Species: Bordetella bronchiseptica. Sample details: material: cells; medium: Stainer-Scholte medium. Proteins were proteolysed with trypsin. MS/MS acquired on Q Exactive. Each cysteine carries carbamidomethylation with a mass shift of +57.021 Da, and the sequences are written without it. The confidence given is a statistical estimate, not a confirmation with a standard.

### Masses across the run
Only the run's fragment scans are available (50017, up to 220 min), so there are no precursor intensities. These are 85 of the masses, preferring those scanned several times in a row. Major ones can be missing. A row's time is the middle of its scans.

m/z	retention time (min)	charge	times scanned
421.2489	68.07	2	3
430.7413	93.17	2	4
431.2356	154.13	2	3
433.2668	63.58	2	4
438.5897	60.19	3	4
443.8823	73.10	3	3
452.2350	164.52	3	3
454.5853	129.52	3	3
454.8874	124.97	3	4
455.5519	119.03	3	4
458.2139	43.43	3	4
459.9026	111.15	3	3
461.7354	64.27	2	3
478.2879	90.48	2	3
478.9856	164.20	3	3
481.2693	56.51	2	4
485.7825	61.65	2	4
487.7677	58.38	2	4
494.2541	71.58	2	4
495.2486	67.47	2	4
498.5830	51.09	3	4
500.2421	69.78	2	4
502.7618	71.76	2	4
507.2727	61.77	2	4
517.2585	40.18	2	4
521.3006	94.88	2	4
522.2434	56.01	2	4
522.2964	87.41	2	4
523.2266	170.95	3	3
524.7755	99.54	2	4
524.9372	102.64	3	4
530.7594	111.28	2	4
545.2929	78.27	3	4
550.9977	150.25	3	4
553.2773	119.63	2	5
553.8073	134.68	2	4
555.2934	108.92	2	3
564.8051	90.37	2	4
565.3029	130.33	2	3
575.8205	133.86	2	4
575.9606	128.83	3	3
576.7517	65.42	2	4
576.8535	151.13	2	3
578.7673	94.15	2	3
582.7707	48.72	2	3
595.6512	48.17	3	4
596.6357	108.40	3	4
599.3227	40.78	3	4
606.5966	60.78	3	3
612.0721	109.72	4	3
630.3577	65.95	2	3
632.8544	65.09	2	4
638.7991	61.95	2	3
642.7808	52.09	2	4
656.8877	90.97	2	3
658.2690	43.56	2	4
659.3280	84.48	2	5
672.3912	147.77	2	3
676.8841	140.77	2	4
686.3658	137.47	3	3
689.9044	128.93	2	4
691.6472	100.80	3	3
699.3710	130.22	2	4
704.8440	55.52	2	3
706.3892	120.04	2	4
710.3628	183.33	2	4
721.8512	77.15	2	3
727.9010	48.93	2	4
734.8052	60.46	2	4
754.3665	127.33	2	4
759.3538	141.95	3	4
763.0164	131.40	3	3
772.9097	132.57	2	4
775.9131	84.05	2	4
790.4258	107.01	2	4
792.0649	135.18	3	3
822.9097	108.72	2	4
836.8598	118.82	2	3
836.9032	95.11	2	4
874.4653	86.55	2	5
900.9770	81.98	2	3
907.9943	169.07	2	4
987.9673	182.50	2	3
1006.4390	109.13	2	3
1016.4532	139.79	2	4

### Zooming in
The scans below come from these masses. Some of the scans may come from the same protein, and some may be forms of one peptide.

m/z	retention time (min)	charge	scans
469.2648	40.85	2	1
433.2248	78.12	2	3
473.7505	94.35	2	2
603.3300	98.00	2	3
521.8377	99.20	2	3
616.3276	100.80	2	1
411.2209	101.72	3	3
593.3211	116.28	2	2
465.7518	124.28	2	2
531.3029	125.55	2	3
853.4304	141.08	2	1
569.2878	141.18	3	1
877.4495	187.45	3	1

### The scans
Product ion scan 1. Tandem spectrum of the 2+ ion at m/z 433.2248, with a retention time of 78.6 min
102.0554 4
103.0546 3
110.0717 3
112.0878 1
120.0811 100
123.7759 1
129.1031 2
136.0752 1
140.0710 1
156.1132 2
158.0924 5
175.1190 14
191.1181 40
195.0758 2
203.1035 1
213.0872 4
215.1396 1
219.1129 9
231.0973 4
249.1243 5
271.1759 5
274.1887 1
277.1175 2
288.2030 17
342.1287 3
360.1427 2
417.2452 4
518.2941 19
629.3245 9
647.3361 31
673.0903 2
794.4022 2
Annotation:
y1 +R 175.12
y2 +L 288.20
y3 +E 417.25
y4 +T 518.29
y5 +E 647.34
y6 +F 794.40
b2 +AF 219.11
y1-NH3 158.09
y2-NH3 271.18
y5-H2O 629.32
a2 191.12
internal-ET-CO 203.10
internal-ET-H2O 213.09
internal-ET 231.10
internal-FE-CO 249.12
internal-FE 277.12
internal-ETE-H2O 342.13
internal-ETE 360.14
Imm-E 102.06
Imm-R-NH3 112.09
Imm-F 120.08
Candidate: AFETELR - 0.99
Protein: 2-oxoglutarate dehydrogenase E1 component (odhA, A0A0H3LU49)

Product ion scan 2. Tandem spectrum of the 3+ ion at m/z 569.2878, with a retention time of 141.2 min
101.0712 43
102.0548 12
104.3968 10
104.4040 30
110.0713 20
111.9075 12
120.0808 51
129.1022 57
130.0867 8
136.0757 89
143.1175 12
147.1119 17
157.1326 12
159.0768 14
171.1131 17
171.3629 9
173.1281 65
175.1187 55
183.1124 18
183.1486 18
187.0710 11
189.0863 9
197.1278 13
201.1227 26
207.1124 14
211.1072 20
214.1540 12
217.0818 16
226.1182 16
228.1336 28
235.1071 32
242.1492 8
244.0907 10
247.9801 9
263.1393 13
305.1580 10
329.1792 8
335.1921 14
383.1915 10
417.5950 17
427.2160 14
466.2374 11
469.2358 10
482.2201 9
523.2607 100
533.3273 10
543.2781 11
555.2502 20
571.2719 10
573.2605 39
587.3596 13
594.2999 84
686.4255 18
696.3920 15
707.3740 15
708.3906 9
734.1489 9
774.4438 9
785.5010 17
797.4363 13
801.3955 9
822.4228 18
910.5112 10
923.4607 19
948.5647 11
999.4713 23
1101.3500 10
Annotation:
y1 +R 175.12
y4 +GSF 466.24
y5 +G 523.26
y6 +A 594.30
y7 +L 707.37
y8 +D 822.42
y9 +T 923.46
b6 573.26
b10 999.47
y2-NH3 305.16
b2-NH3 226.12
b5-NH3++ 235.11
b6-H2O 555.25
b8-H2O++ 383.19
internal-LAG 242.15
internal-DAG 244.09
internal-PLTD 427.22
Imm-F 120.08
Candidate: NKDAGSPLTDLAGGSFR - 0.99
Protein: 2-oxoglutarate dehydrogenase E1 component (odhA, A0A0H3LU49)

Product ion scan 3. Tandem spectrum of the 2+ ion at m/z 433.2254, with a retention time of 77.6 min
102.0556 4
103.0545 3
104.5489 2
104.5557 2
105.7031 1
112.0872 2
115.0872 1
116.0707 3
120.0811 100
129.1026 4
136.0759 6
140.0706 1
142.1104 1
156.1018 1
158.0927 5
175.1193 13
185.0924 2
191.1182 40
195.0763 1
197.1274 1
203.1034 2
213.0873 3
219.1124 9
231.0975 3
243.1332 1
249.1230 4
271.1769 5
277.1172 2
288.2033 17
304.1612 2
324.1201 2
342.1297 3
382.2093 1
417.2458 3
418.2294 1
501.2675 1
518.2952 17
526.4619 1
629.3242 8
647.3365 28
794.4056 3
Same precursor as scan 1. The peaks in common include scan 1's b2, y1, y2, y3, y4, y5 and y6.
Annotation:
y1 +R 175.12
y2 +L 288.20
y3 +E 417.25
y4 +T 518.30
y5 +E 647.34
y6 +F 794.41
b2 +AF 219.11
y1-NH3 158.09
y2-NH3 271.18
y4-NH3 501.27
y5-H2O 629.32
a2 191.12
internal-ET-CO 203.10
internal-ET-H2O 213.09
internal-ET 231.10
internal-EL 243.13
internal-FE-CO 249.12
internal-FE 277.12
Imm-E 102.06
Imm-R-NH3 112.09
Imm-F 120.08
Candidate: AFETELR - 0.99
Protein: 2-oxoglutarate dehydrogenase E1 component (odhA, A0A0H3LU49)

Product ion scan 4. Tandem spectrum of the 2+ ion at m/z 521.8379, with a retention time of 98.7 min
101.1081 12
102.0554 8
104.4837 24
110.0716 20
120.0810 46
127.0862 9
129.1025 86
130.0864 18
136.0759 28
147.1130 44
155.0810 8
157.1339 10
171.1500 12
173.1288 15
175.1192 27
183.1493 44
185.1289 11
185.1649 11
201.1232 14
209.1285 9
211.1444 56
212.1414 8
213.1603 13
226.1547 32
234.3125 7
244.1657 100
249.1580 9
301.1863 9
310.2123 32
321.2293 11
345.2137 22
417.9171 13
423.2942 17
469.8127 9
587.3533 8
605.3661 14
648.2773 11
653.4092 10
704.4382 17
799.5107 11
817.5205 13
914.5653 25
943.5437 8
Annotation:
y1 +K 147.11
y2 +P 244.17
y3 +T 345.21
y5 +IF 605.37
y6 +V 704.44
y7 +L 817.52
y8 +P 914.57
b2 +KP 226.15
b7 799.51
y1-H2O 129.10
y1-NH3 130.09
y5-H2O 587.35
b2-NH3 209.13
b3-H2O 321.23
b4-NH3++ 211.14
a1 101.11
internal-LV-CO 185.16
internal-LV 213.16
internal-PLV 310.21
internal-PLVI 423.29
Imm-F 120.08
Candidate: KPLVIFTPK - 0.99
Protein: 2-oxoglutarate dehydrogenase E1 component (odhA, A0A0H3LU49)

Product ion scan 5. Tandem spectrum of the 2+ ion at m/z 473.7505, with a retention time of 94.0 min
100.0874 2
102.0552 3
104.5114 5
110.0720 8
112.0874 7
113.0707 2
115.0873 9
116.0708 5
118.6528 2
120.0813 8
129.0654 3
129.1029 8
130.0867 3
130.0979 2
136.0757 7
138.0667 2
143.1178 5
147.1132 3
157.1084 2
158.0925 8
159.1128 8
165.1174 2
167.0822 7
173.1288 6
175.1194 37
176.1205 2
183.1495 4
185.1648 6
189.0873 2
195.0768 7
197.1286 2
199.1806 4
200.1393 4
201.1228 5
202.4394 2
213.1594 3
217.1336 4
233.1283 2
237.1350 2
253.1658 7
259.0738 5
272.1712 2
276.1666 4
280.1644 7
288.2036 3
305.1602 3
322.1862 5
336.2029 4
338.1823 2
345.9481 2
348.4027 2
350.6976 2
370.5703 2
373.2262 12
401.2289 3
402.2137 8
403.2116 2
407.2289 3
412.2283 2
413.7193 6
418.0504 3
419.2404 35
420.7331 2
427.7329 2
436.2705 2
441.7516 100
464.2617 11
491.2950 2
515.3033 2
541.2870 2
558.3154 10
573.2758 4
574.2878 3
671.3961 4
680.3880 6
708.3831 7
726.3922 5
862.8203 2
Annotation:
y1 +R 175.12
y2 +F 322.19
y3 +P 419.24
b2 +(-17.03)-QM(+15.99) 259.07
y1-H2O 157.11
y1-NH3 158.09
y2-NH3 305.16
y3-H2O 401.23
y3-NH3 402.21
y4-NH3 558.32
y5-NH3 671.40
y5-NH3++ 336.20
b2-CH4SO 195.08
b4-CH4SO 464.26
b6-CH4SO 708.38
p-CH4SO++ 441.75
Imm-R-NH3 112.09
Imm-F 120.08
y1 isotope 176.12
Candidate: (-17.03)-QM(+15.99)IRPFR - 0.98
Protein: 2-oxoglutarate dehydrogenase E1 component (odhA, A0A0H3LU49)

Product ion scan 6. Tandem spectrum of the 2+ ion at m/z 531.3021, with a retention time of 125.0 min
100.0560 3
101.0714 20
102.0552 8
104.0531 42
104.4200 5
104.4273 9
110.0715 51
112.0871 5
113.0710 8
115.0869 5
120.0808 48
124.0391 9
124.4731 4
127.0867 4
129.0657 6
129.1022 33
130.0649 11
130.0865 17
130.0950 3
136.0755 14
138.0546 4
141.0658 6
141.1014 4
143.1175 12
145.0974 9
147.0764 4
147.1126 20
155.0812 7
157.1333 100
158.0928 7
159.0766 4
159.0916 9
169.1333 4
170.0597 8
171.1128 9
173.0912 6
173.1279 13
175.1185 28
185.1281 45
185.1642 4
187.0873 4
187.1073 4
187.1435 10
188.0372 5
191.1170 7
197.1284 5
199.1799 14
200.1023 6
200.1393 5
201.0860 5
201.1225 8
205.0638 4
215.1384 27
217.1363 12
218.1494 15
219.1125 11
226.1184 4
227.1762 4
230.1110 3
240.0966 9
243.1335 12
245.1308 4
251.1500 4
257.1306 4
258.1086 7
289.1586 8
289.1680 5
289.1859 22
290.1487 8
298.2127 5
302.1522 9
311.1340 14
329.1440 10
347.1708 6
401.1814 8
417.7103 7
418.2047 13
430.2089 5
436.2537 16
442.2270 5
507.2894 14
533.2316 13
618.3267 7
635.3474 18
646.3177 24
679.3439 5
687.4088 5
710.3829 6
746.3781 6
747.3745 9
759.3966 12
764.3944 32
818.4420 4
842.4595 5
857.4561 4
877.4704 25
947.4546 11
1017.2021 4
Annotation:
y1 +K 147.11
y2 +A 218.15
y3 +A 289.19
y4 +F 436.25
y5 +A 507.29
y6 +Q 635.35
y7 +E 764.39
y8 +I 877.47
b2 +AL 185.13
b3 +I 298.21
y1-H2O 129.10
y1-NH3 130.09
y2-H2O 200.14
y2-NH3 201.12
y6-NH3 618.33
y7-H2O 746.38
y7-NH3 747.37
a2 157.13
internal-AFA 290.15
internal-EQA-H2O 311.13
internal-EQA 329.14
internal-QAF 347.17
internal-QAFA 418.20
internal-IEQA 442.23
Imm-Q 101.07
Imm-E 102.06
Imm-F 120.08
Candidate: ALIEQAFAAK - 0.99
Protein: 2-oxoglutarate dehydrogenase E1 component (odhA, A0A0H3LU49)

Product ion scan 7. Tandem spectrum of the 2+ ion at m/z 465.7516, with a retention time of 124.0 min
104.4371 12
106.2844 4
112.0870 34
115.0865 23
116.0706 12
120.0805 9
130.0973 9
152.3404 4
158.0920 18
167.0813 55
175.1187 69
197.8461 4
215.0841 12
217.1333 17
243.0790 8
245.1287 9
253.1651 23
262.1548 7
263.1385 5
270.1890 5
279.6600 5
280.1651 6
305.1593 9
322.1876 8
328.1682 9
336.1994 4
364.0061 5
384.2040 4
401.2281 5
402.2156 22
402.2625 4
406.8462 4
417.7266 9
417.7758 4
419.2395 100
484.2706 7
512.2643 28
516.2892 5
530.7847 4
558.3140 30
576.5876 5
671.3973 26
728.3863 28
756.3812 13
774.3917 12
Compared with scan 5, this peptide measures about 16.00 Da lighter. The peaks in common include that scan's y1, y2 and y3. Shifted by that mass: that scan's b2 to 243.08.
Annotation:
y1 +R 175.12
y2 +F 322.19
y3 +P 419.24
b2 +(-17.03)-QM 243.08
b4 +IR 512.26
b5++ +P 305.16
b6 +F 756.38
y1-NH3 158.09
y3-H2O 401.23
y3-NH3 402.22
y4-NH3 558.31
y4-NH3++ 279.66
y5-NH3 671.40
y5-NH3++ 336.20
a2 215.08
a3 328.17
a4 484.27
a6 728.39
internal-PF-CO 217.13
internal-PF 245.13
Imm-R-NH3 112.09
Imm-F 120.08
Candidate: (-17.03)-QMIRPFR - 0.95
Protein: 2-oxoglutarate dehydrogenase E1 component (odhA, A0A0H3LU49)

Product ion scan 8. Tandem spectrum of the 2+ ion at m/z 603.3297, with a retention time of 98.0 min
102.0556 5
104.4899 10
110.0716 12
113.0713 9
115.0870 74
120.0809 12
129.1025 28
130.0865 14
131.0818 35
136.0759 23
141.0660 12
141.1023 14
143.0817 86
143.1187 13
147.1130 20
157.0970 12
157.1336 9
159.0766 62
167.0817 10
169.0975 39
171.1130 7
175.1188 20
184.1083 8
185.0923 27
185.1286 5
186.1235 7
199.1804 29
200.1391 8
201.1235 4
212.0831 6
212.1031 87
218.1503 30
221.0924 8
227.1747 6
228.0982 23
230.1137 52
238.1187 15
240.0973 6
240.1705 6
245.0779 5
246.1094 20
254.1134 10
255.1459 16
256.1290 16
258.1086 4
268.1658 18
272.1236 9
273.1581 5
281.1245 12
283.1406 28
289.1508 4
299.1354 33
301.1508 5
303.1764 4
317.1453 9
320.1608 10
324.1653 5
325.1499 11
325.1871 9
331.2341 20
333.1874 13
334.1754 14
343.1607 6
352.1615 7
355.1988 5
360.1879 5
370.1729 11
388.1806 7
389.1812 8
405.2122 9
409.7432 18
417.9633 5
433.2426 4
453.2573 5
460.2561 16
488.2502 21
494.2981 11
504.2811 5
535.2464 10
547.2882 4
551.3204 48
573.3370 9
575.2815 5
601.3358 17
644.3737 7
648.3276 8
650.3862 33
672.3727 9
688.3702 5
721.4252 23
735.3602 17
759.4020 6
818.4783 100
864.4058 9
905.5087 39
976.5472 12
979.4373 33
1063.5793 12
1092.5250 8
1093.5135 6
Annotation:
y1 +K 147.11
y2 +A 218.15
y3 +L 331.23
y4 +Y 494.30
y5 +G 551.32
y6 +V 650.39
y7 +A 721.43
y8 +P 818.48
y8++ 409.74
y9 +S 905.51
y9++ 453.26
y10 +A 976.55
y11 +S 1063.58
b2 +AA 143.08
b3 +S 230.11
b4 +A 301.15
b5 +S 388.18
y1-H2O 129.10
y1-NH3 130.09
y2-H2O 200.14
y2-NH3 201.12
b3-H2O 212.10
b4-H2O 283.14
b5-H2O 370.17
a2 115.09
a4 273.16
a5 360.19
internal-AS-CO 131.08
internal-AS-H2O 141.07
internal-PA-CO 141.10
internal-AV-CO 143.12
internal-VG 157.10
internal-LA-CO 157.13
internal-AS 159.08
internal-SP-H2O 167.08
internal-PA 169.10
internal-AV 171.11
internal-SP 185.09
internal-LA 185.13
internal-GY 221.09
internal-SAS-H2O 228.10
internal-ASP-H2O 238.12
internal-SAS 246.11
internal-ASP 256.13
internal-PAV 268.17
internal-ASAS 317.15
internal-VGY 320.16
internal-PAVG 325.19
internal-GYL 334.18
internal-SASP 343.16
internal-SPAV 355.20
internal-GYLA 405.21
internal-VGYL 433.24
internal-PAVGY 488.25
internal-PAVGYL 601.34
Imm-Y 136.08
Candidate: AASASPAVGYLAK - 0.99
Protein: 2-oxoglutarate dehydrogenase E1 component (odhA, A0A0H3LU49)

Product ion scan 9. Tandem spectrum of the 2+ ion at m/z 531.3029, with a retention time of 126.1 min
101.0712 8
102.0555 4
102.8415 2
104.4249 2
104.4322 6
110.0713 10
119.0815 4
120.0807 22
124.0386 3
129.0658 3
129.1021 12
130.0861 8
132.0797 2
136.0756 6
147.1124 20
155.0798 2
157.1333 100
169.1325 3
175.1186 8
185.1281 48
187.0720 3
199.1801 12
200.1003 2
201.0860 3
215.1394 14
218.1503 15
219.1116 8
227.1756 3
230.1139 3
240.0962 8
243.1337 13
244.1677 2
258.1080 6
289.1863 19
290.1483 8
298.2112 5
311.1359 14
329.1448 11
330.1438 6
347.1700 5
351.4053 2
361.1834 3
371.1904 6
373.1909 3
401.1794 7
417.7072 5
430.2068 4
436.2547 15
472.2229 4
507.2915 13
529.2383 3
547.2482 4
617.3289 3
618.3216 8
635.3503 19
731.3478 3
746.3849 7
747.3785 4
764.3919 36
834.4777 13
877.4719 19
The same precursor as scan 6. Shared peaks include that scan's y1, y2, y3, y4, y5, y6, y7 and y8.
Annotation:
y1 +K 147.11
y2 +A 218.15
y3 +A 289.19
y4 +F 436.25
y5 +A 507.29
y6 +Q 635.35
y7 +E 764.39
y8 +I 877.47
b2 +AL 185.13
b3 +I 298.21
y1-H2O 129.10
y1-NH3 130.09
y6-NH3 618.32
y7-H2O 746.38
a2 157.13
internal-LI-CO 199.18
internal-IE-CO 215.14
internal-AF 219.11
internal-LI 227.18
internal-EQ-CO 230.11
internal-EQ-H2O 240.10
internal-IE 243.13
internal-EQ 258.11
internal-AFA 290.15
internal-EQA-H2O 311.14
internal-EQA 329.14
internal-QAF 347.17
internal-AFAA 361.18
internal-IEQ 371.19
Imm-Q 101.07
Imm-E 102.06
Imm-F 120.08
Candidate: ALIEQAFAAK - 0.99
Protein: 2-oxoglutarate dehydrogenase E1 component (odhA, A0A0H3LU49)

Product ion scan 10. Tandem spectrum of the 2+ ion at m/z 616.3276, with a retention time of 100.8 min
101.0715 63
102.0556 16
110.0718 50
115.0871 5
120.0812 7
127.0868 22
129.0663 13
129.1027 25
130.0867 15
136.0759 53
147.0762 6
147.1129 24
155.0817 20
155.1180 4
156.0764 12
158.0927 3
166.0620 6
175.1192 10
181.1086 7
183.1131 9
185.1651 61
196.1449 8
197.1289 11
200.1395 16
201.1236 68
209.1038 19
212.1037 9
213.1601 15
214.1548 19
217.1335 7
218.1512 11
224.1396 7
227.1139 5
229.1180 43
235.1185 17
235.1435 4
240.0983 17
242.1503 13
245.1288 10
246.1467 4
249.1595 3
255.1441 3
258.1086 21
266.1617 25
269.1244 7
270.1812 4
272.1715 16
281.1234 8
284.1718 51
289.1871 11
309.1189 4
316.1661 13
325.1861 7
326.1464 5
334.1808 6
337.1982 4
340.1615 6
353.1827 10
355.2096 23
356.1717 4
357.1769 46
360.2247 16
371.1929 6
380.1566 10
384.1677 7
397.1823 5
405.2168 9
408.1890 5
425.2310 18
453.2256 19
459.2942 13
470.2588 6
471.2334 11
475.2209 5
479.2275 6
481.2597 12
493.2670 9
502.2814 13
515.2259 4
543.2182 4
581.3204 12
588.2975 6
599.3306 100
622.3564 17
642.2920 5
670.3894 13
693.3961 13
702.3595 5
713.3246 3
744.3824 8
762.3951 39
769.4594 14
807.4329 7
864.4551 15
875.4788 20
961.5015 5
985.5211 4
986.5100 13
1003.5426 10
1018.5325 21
Annotation:
y1 +K 147.11
y2 +H 284.17
y3 +A 355.21
y4 +F 502.28
y5 +P 599.33
y6 +Y 762.40
y7 +L 875.48
y8 +Q 1003.54
b2 +VE 229.12
b3 +Q 357.18
b4 +L 470.26
y1-H2O 129.10
y1-NH3 130.09
y2-H2O 266.16
y3-H2O 337.20
y8-NH3 986.51
a2 201.12
internal-PFA 316.17
internal-EQL-H2O 353.18
internal-FAH 356.17
internal-EQL 371.19
internal-QLY 405.22
internal-YPF 408.19
internal-PFAH 453.23
internal-YPFA 479.23
Imm-Q 101.07
Imm-E 102.06
Imm-H 110.07
Imm-F 120.08
Imm-Y 136.08
Candidate: VEQLYPFAHK - 0.99
Protein: 2-oxoglutarate dehydrogenase E1 component (odhA, A0A0H3LU49)
Another precursor seems to contribute: IVGPGNAYVAAAK, 2+, precursor 615.85. Ions: b2 213.16, y2 218.15, b3 270.18, y3 289.19, y4 360.22, y5 459.29, y6 622.36, y7 693.40, y8 807.43, y9 864.46, y11 1018.53

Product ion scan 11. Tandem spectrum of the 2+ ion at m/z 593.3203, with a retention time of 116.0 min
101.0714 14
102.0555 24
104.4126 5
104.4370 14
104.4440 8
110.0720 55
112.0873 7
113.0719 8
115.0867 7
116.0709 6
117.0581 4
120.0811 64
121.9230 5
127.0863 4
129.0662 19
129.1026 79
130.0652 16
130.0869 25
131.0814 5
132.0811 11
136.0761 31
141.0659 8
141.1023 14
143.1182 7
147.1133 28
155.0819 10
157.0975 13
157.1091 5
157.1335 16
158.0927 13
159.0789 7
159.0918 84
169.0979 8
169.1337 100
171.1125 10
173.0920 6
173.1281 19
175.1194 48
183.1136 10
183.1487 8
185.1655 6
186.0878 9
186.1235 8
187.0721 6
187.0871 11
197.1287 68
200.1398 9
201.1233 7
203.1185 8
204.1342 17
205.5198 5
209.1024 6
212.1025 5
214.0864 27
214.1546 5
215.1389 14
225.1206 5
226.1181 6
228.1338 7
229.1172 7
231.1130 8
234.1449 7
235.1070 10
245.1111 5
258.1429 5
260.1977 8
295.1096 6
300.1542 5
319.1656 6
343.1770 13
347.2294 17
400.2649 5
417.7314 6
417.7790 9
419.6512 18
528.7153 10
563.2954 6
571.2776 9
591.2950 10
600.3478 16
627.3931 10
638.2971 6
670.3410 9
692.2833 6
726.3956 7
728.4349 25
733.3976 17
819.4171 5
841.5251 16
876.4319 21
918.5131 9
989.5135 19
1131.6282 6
Annotation:
y1 +K 147.11
y2 +I 260.20
y3 +S 347.23
y5 +DE 591.30
y7 +EV 819.42
y8 +G 876.43
y9 +I 989.51
b2 +PV 197.13
y1-H2O 129.10
y1-NH3 130.09
a2 169.13
internal-IGE 300.15
Imm-E 102.06
Candidate: PVIGEVDESIK - 0.99
Protein: 2-oxoglutarate dehydrogenase E1 component (odhA, A0A0H3LU49)

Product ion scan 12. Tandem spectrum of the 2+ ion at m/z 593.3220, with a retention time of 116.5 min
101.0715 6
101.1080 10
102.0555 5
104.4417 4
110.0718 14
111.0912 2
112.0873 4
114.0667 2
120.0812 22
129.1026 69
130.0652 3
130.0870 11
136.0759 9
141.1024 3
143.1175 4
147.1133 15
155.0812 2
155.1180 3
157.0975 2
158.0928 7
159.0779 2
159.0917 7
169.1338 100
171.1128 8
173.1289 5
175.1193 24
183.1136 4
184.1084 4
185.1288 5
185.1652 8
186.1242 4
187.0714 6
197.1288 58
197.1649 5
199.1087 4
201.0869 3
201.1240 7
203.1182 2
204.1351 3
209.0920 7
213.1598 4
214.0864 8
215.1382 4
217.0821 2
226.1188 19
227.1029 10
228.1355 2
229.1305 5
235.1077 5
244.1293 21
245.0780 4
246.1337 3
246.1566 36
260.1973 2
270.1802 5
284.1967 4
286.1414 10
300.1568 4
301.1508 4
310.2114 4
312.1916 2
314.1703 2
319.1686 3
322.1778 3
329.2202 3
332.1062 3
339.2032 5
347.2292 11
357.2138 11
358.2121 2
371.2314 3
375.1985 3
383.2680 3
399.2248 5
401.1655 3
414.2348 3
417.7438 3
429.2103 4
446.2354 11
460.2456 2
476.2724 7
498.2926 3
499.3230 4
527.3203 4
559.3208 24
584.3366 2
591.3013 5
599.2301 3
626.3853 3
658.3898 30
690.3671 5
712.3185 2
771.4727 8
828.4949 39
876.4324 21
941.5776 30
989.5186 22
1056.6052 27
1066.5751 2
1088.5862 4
The same precursor as scan 11. The peaks in common include scan 11's b2, y1, y2, y3, y5, y8 and y9.
Annotation:
y1 +K 147.11
y2 +I 260.20
y3 +S 347.23
y4 +E 476.27
y5 +D 591.30
y6 +V 690.37
y8 +GE 876.43
y9 +I 989.52
y10 +V 1088.59
b2 +PV 197.13
b3 +I 310.21
y1-H2O 129.10
y1-NH3 130.09
y3-H2O 329.22
a2 169.13
internal-VIG 270.18
internal-GEV 286.14
internal-IGE 300.16
internal-VIGE 399.22
internal-GEVD 401.17
Imm-K 101.11
Imm-E 102.06
Candidate: PVIGEVDESIK - 0.99
Protein: 2-oxoglutarate dehydrogenase E1 component (odhA, A0A0H3LU49)

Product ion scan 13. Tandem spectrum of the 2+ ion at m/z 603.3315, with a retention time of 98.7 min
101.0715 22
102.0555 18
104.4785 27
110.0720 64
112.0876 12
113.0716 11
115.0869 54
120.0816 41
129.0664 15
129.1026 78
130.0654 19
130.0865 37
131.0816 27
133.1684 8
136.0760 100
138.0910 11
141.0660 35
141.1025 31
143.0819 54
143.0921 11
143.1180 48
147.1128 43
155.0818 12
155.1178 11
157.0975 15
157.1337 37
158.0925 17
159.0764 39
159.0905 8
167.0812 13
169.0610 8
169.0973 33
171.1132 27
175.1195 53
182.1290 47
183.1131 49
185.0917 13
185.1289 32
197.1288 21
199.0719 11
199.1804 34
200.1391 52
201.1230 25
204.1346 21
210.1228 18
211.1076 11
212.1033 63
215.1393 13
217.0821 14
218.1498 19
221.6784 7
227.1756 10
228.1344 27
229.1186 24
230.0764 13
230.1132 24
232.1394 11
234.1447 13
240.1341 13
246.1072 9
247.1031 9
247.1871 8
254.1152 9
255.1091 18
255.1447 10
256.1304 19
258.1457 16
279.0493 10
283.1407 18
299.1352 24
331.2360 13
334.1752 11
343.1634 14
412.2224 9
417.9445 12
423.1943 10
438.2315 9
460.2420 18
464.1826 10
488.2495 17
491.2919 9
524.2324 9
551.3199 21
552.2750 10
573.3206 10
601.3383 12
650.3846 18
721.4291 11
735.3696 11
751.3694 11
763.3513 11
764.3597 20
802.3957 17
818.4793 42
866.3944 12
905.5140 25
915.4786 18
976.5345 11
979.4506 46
Same precursor as scan 8. The peaks in common include that scan's y2, y3, y5, y6, y7, y8, y9 and y10.
Annotation:
y1 +K 147.11
y2 +A 218.15
y3 +L 331.24
y5 +GY 551.32
y6 +V 650.38
y7 +A 721.43
y8 +P 818.48
y9 +S 905.51
y10 +A 976.53
b2 +AA 143.08
b3 +S 230.11
y1-H2O 129.10
y1-NH3 130.09
y2-H2O 200.14
y2-NH3 201.12
b3-H2O 212.10
b4-H2O 283.14
a2 115.09
internal-AVG 228.13
internal-SAS 246.11
internal-ASP 256.13
internal-GYL 334.18
internal-SASP 343.16
internal-PAVGY 488.25
internal-PAVGYL 601.34
Imm-Y 136.08
Candidate: AASASPAVGYLAK - 0.99
Protein: 2-oxoglutarate dehydrogenase E1 component (odhA, A0A0H3LU49)

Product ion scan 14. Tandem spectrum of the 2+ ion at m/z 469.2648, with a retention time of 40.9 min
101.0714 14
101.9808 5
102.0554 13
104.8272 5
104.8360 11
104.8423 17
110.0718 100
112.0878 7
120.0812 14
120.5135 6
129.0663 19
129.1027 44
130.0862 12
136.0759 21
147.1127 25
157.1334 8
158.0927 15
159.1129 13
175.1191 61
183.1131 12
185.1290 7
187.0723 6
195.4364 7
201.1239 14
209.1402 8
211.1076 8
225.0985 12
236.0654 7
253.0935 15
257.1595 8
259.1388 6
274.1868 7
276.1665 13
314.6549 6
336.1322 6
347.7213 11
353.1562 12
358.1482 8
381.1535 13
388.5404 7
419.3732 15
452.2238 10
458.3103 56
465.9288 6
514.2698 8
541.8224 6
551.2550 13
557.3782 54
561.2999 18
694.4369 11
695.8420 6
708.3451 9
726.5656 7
Annotation:
y1 +R 175.12
y2 +V 274.19
y4 +AI 458.31
y5 +V 557.38
y6 +H 694.44
y6++ 347.72
b2 +GA 129.07
b4 +DH 381.15
b6 +VA 551.26
y1-NH3 158.09
y2-NH3 257.16
a2 101.07
a4 353.16
internal-AI-CO 157.13
internal-AI 185.13
internal-AD 187.07
internal-DH-CO 225.10
internal-DH 253.09
Imm-H 110.07
Imm-R-NH3 112.09
Candidate: GADHVAIVR - 0.99
Protein: 2-oxoglutarate dehydrogenase E1 component (odhA, A0A0H3LU49)

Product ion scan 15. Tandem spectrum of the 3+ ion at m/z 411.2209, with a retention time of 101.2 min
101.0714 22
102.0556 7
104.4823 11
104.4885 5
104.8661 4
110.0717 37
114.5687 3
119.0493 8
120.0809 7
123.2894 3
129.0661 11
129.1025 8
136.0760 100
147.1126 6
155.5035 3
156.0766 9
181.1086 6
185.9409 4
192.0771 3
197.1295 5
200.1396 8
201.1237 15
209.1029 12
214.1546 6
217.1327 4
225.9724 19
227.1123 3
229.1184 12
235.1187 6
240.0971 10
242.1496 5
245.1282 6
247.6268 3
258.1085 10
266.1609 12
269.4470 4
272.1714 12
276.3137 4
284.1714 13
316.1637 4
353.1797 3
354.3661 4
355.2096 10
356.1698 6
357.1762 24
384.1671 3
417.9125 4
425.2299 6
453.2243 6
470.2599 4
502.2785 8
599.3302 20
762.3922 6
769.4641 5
Same neutral mass as scan 10, at another charge and at about the same time. Recurring here: that scan's b3, b4, y1, y2, y3, y4, y5 and y6.
Annotation:
y1 +K 147.11
y2 +H 284.17
y3 +A 355.21
y4 +F 502.28
y5 +P 599.33
y6 +Y 762.39
b2 +VE 229.12
b3 +Q 357.18
b4 +L 470.26
y1-H2O 129.10
y2-H2O 266.16
a2 201.12
internal-AH-CO 181.11
internal-AH 209.10
internal-QL-CO 214.15
internal-PF-CO 217.13
internal-EQ-H2O 240.10
internal-QL 242.15
internal-PF 245.13
internal-EQ 258.11
internal-PFA 316.16
internal-FAH 356.17
internal-PFAH 453.22
Imm-Q 101.07
Imm-E 102.06
Imm-H 110.07
Imm-F 120.08
Imm-Y 136.08
Candidate: VEQLYPFAHK - 0.99
Protein: 2-oxoglutarate dehydrogenase E1 component (odhA, A0A0H3LU49)

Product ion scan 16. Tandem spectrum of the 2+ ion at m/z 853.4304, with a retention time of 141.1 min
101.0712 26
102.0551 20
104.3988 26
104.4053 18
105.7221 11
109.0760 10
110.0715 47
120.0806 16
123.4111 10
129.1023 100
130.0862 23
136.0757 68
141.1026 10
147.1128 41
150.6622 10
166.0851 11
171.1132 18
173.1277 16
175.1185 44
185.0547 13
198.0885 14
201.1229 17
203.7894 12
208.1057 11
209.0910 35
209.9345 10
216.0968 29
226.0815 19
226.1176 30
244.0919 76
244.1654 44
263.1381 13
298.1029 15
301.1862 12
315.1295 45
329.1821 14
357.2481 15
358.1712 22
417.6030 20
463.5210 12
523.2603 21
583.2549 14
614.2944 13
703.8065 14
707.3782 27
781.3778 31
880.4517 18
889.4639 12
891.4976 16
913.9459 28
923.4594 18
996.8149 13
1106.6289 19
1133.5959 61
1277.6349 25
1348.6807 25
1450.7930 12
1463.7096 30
Same neutral mass as scan 2, at another charge and at about the same time. Recurring here: scan 2's y1, y5, y7 and y9.
Annotation:
y1 +R 175.12
y5 523.26
y7 +LA 707.38
y9 +TD 923.46
y11 +PL 1133.60
y13 +GS 1277.63
y14 +A 1348.68
y15 +D 1463.71
b3 +NKD 358.17
b2-NH3 226.12
internal-AGS-H2O 198.09
internal-AGS 216.10
internal-DAG 244.09
Imm-F 120.08
Candidate: NKDAGSPLTDLAGGSFR - 0.99
Protein: 2-oxoglutarate dehydrogenase E1 component (odhA, A0A0H3LU49)

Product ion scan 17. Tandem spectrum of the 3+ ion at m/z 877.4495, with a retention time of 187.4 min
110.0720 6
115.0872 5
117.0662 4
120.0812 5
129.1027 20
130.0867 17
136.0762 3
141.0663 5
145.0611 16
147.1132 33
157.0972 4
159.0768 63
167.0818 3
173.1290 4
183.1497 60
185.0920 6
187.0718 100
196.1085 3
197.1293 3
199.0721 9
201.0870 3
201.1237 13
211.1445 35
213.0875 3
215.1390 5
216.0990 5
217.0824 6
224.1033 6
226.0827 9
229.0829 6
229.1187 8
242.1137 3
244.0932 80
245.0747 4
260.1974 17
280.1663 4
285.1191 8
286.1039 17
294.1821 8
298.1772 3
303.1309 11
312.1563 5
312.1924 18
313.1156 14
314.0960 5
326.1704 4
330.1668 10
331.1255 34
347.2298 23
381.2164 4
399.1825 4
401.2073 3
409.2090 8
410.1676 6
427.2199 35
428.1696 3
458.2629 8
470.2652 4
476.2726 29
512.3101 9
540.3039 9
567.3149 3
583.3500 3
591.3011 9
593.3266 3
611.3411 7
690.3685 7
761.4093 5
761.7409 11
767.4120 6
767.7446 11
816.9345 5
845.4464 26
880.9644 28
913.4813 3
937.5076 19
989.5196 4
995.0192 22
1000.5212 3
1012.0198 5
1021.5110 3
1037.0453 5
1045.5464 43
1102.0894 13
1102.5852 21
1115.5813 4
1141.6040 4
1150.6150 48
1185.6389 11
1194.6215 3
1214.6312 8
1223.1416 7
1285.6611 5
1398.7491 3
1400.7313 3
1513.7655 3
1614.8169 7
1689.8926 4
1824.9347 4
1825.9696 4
Against scan 12, the neutral mass is about 1444.70 Da heavier. Recurring here: scan 12's y1, y2, y3, y4, y5, y6 and y9.
Annotation:
y1 +K 147.11
y2 +I 260.20
y3 +S 347.23
y4 +E 476.27
y5 +D 591.30
y6 +V 690.37
y9 +IGE 989.52
y11 +PV 1185.64
y11++ 593.33
y15++ 816.93
y16 +G 1689.89
y16++ 845.45
y17++ +A 880.96
y18++ +L 937.51
y19++ +D 995.02
y20++ +T 1045.55
y21++ +L 1102.09
y22++ +P 1150.62
b2 +DA 187.07
b3 +G 244.09
b4 +S 331.13
y1-H2O 129.10
y1-NH3 130.09
y4-H2O 458.26
y7-H2O++ 401.21
y22-H2O++ 1141.60
b3-H2O 226.08
b4-H2O 313.12
b5-H2O 410.17
b21-NH3++ 1012.02
a2 159.08
a3 216.10
a4 303.13
internal-GS-CO 117.07
internal-GS 145.06
internal-SP-CO 157.10
internal-SP-H2O 167.08
internal-SI-CO 173.13
internal-PL-CO 183.15
internal-SP 185.09
internal-PV 197.13
internal-TD-H2O 199.07
internal-SI 201.12
internal-PL 211.14
internal-LT 215.14
internal-TD 217.08
internal-GSP-H2O 224.10
internal-DL 229.12
internal-GSP 242.11
internal-SPL-H2O 280.17
internal-PLT-H2O 294.18
internal-SPL 298.18
internal-LTD-H2O 312.16
internal-PLT 312.19
internal-LTD 330.17
internal-PLTD 427.22
internal-PLTDL 540.30
internal-PLTDLA 611.34
Imm-F 120.08
y21++ isotope 1102.59
Candidate: DAGSPLTDLAGGSFRPVIGEVDESIK - 0.99
Protein: 2-oxoglutarate dehydrogenase E1 component (odhA, A0A0H3LU49)

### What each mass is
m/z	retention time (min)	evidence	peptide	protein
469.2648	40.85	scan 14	GADHVAIVR	odhA
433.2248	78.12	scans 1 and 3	AFETELR	odhA
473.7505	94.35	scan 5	(-17.03)-QM(+15.99)IRPFR	odhA
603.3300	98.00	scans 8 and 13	AASASPAVGYLAK	odhA
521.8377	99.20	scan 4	KPLVIFTPK	odhA
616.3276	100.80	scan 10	VEQLYPFAHK	odhA
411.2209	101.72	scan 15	VEQLYPFAHK	odhA
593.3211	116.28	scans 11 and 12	PVIGEVDESIK	odhA
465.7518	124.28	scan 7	(-17.03)-QMIRPFR	odhA
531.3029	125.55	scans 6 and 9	ALIEQAFAAK	odhA
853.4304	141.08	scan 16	NKDAGSPLTDLAGGSFR	odhA
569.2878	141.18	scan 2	NKDAGSPLTDLAGGSFR	odhA
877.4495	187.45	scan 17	DAGSPLTDLAGGSFRPVIGEVDESIK	odhA

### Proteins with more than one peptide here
- Scans 1, 2, 3, 4, 5, 6, 7, 8, 9, 10, 11, 12, 13, 14, 15, 16 and 17: 10 peptides of 2-oxoglutarate dehydrogenase E1 component (odhA, A0A0H3LU49). These scans cover residues 778-793, 798-825, 851-876, 920-932 and 939-948 of its 956 residues.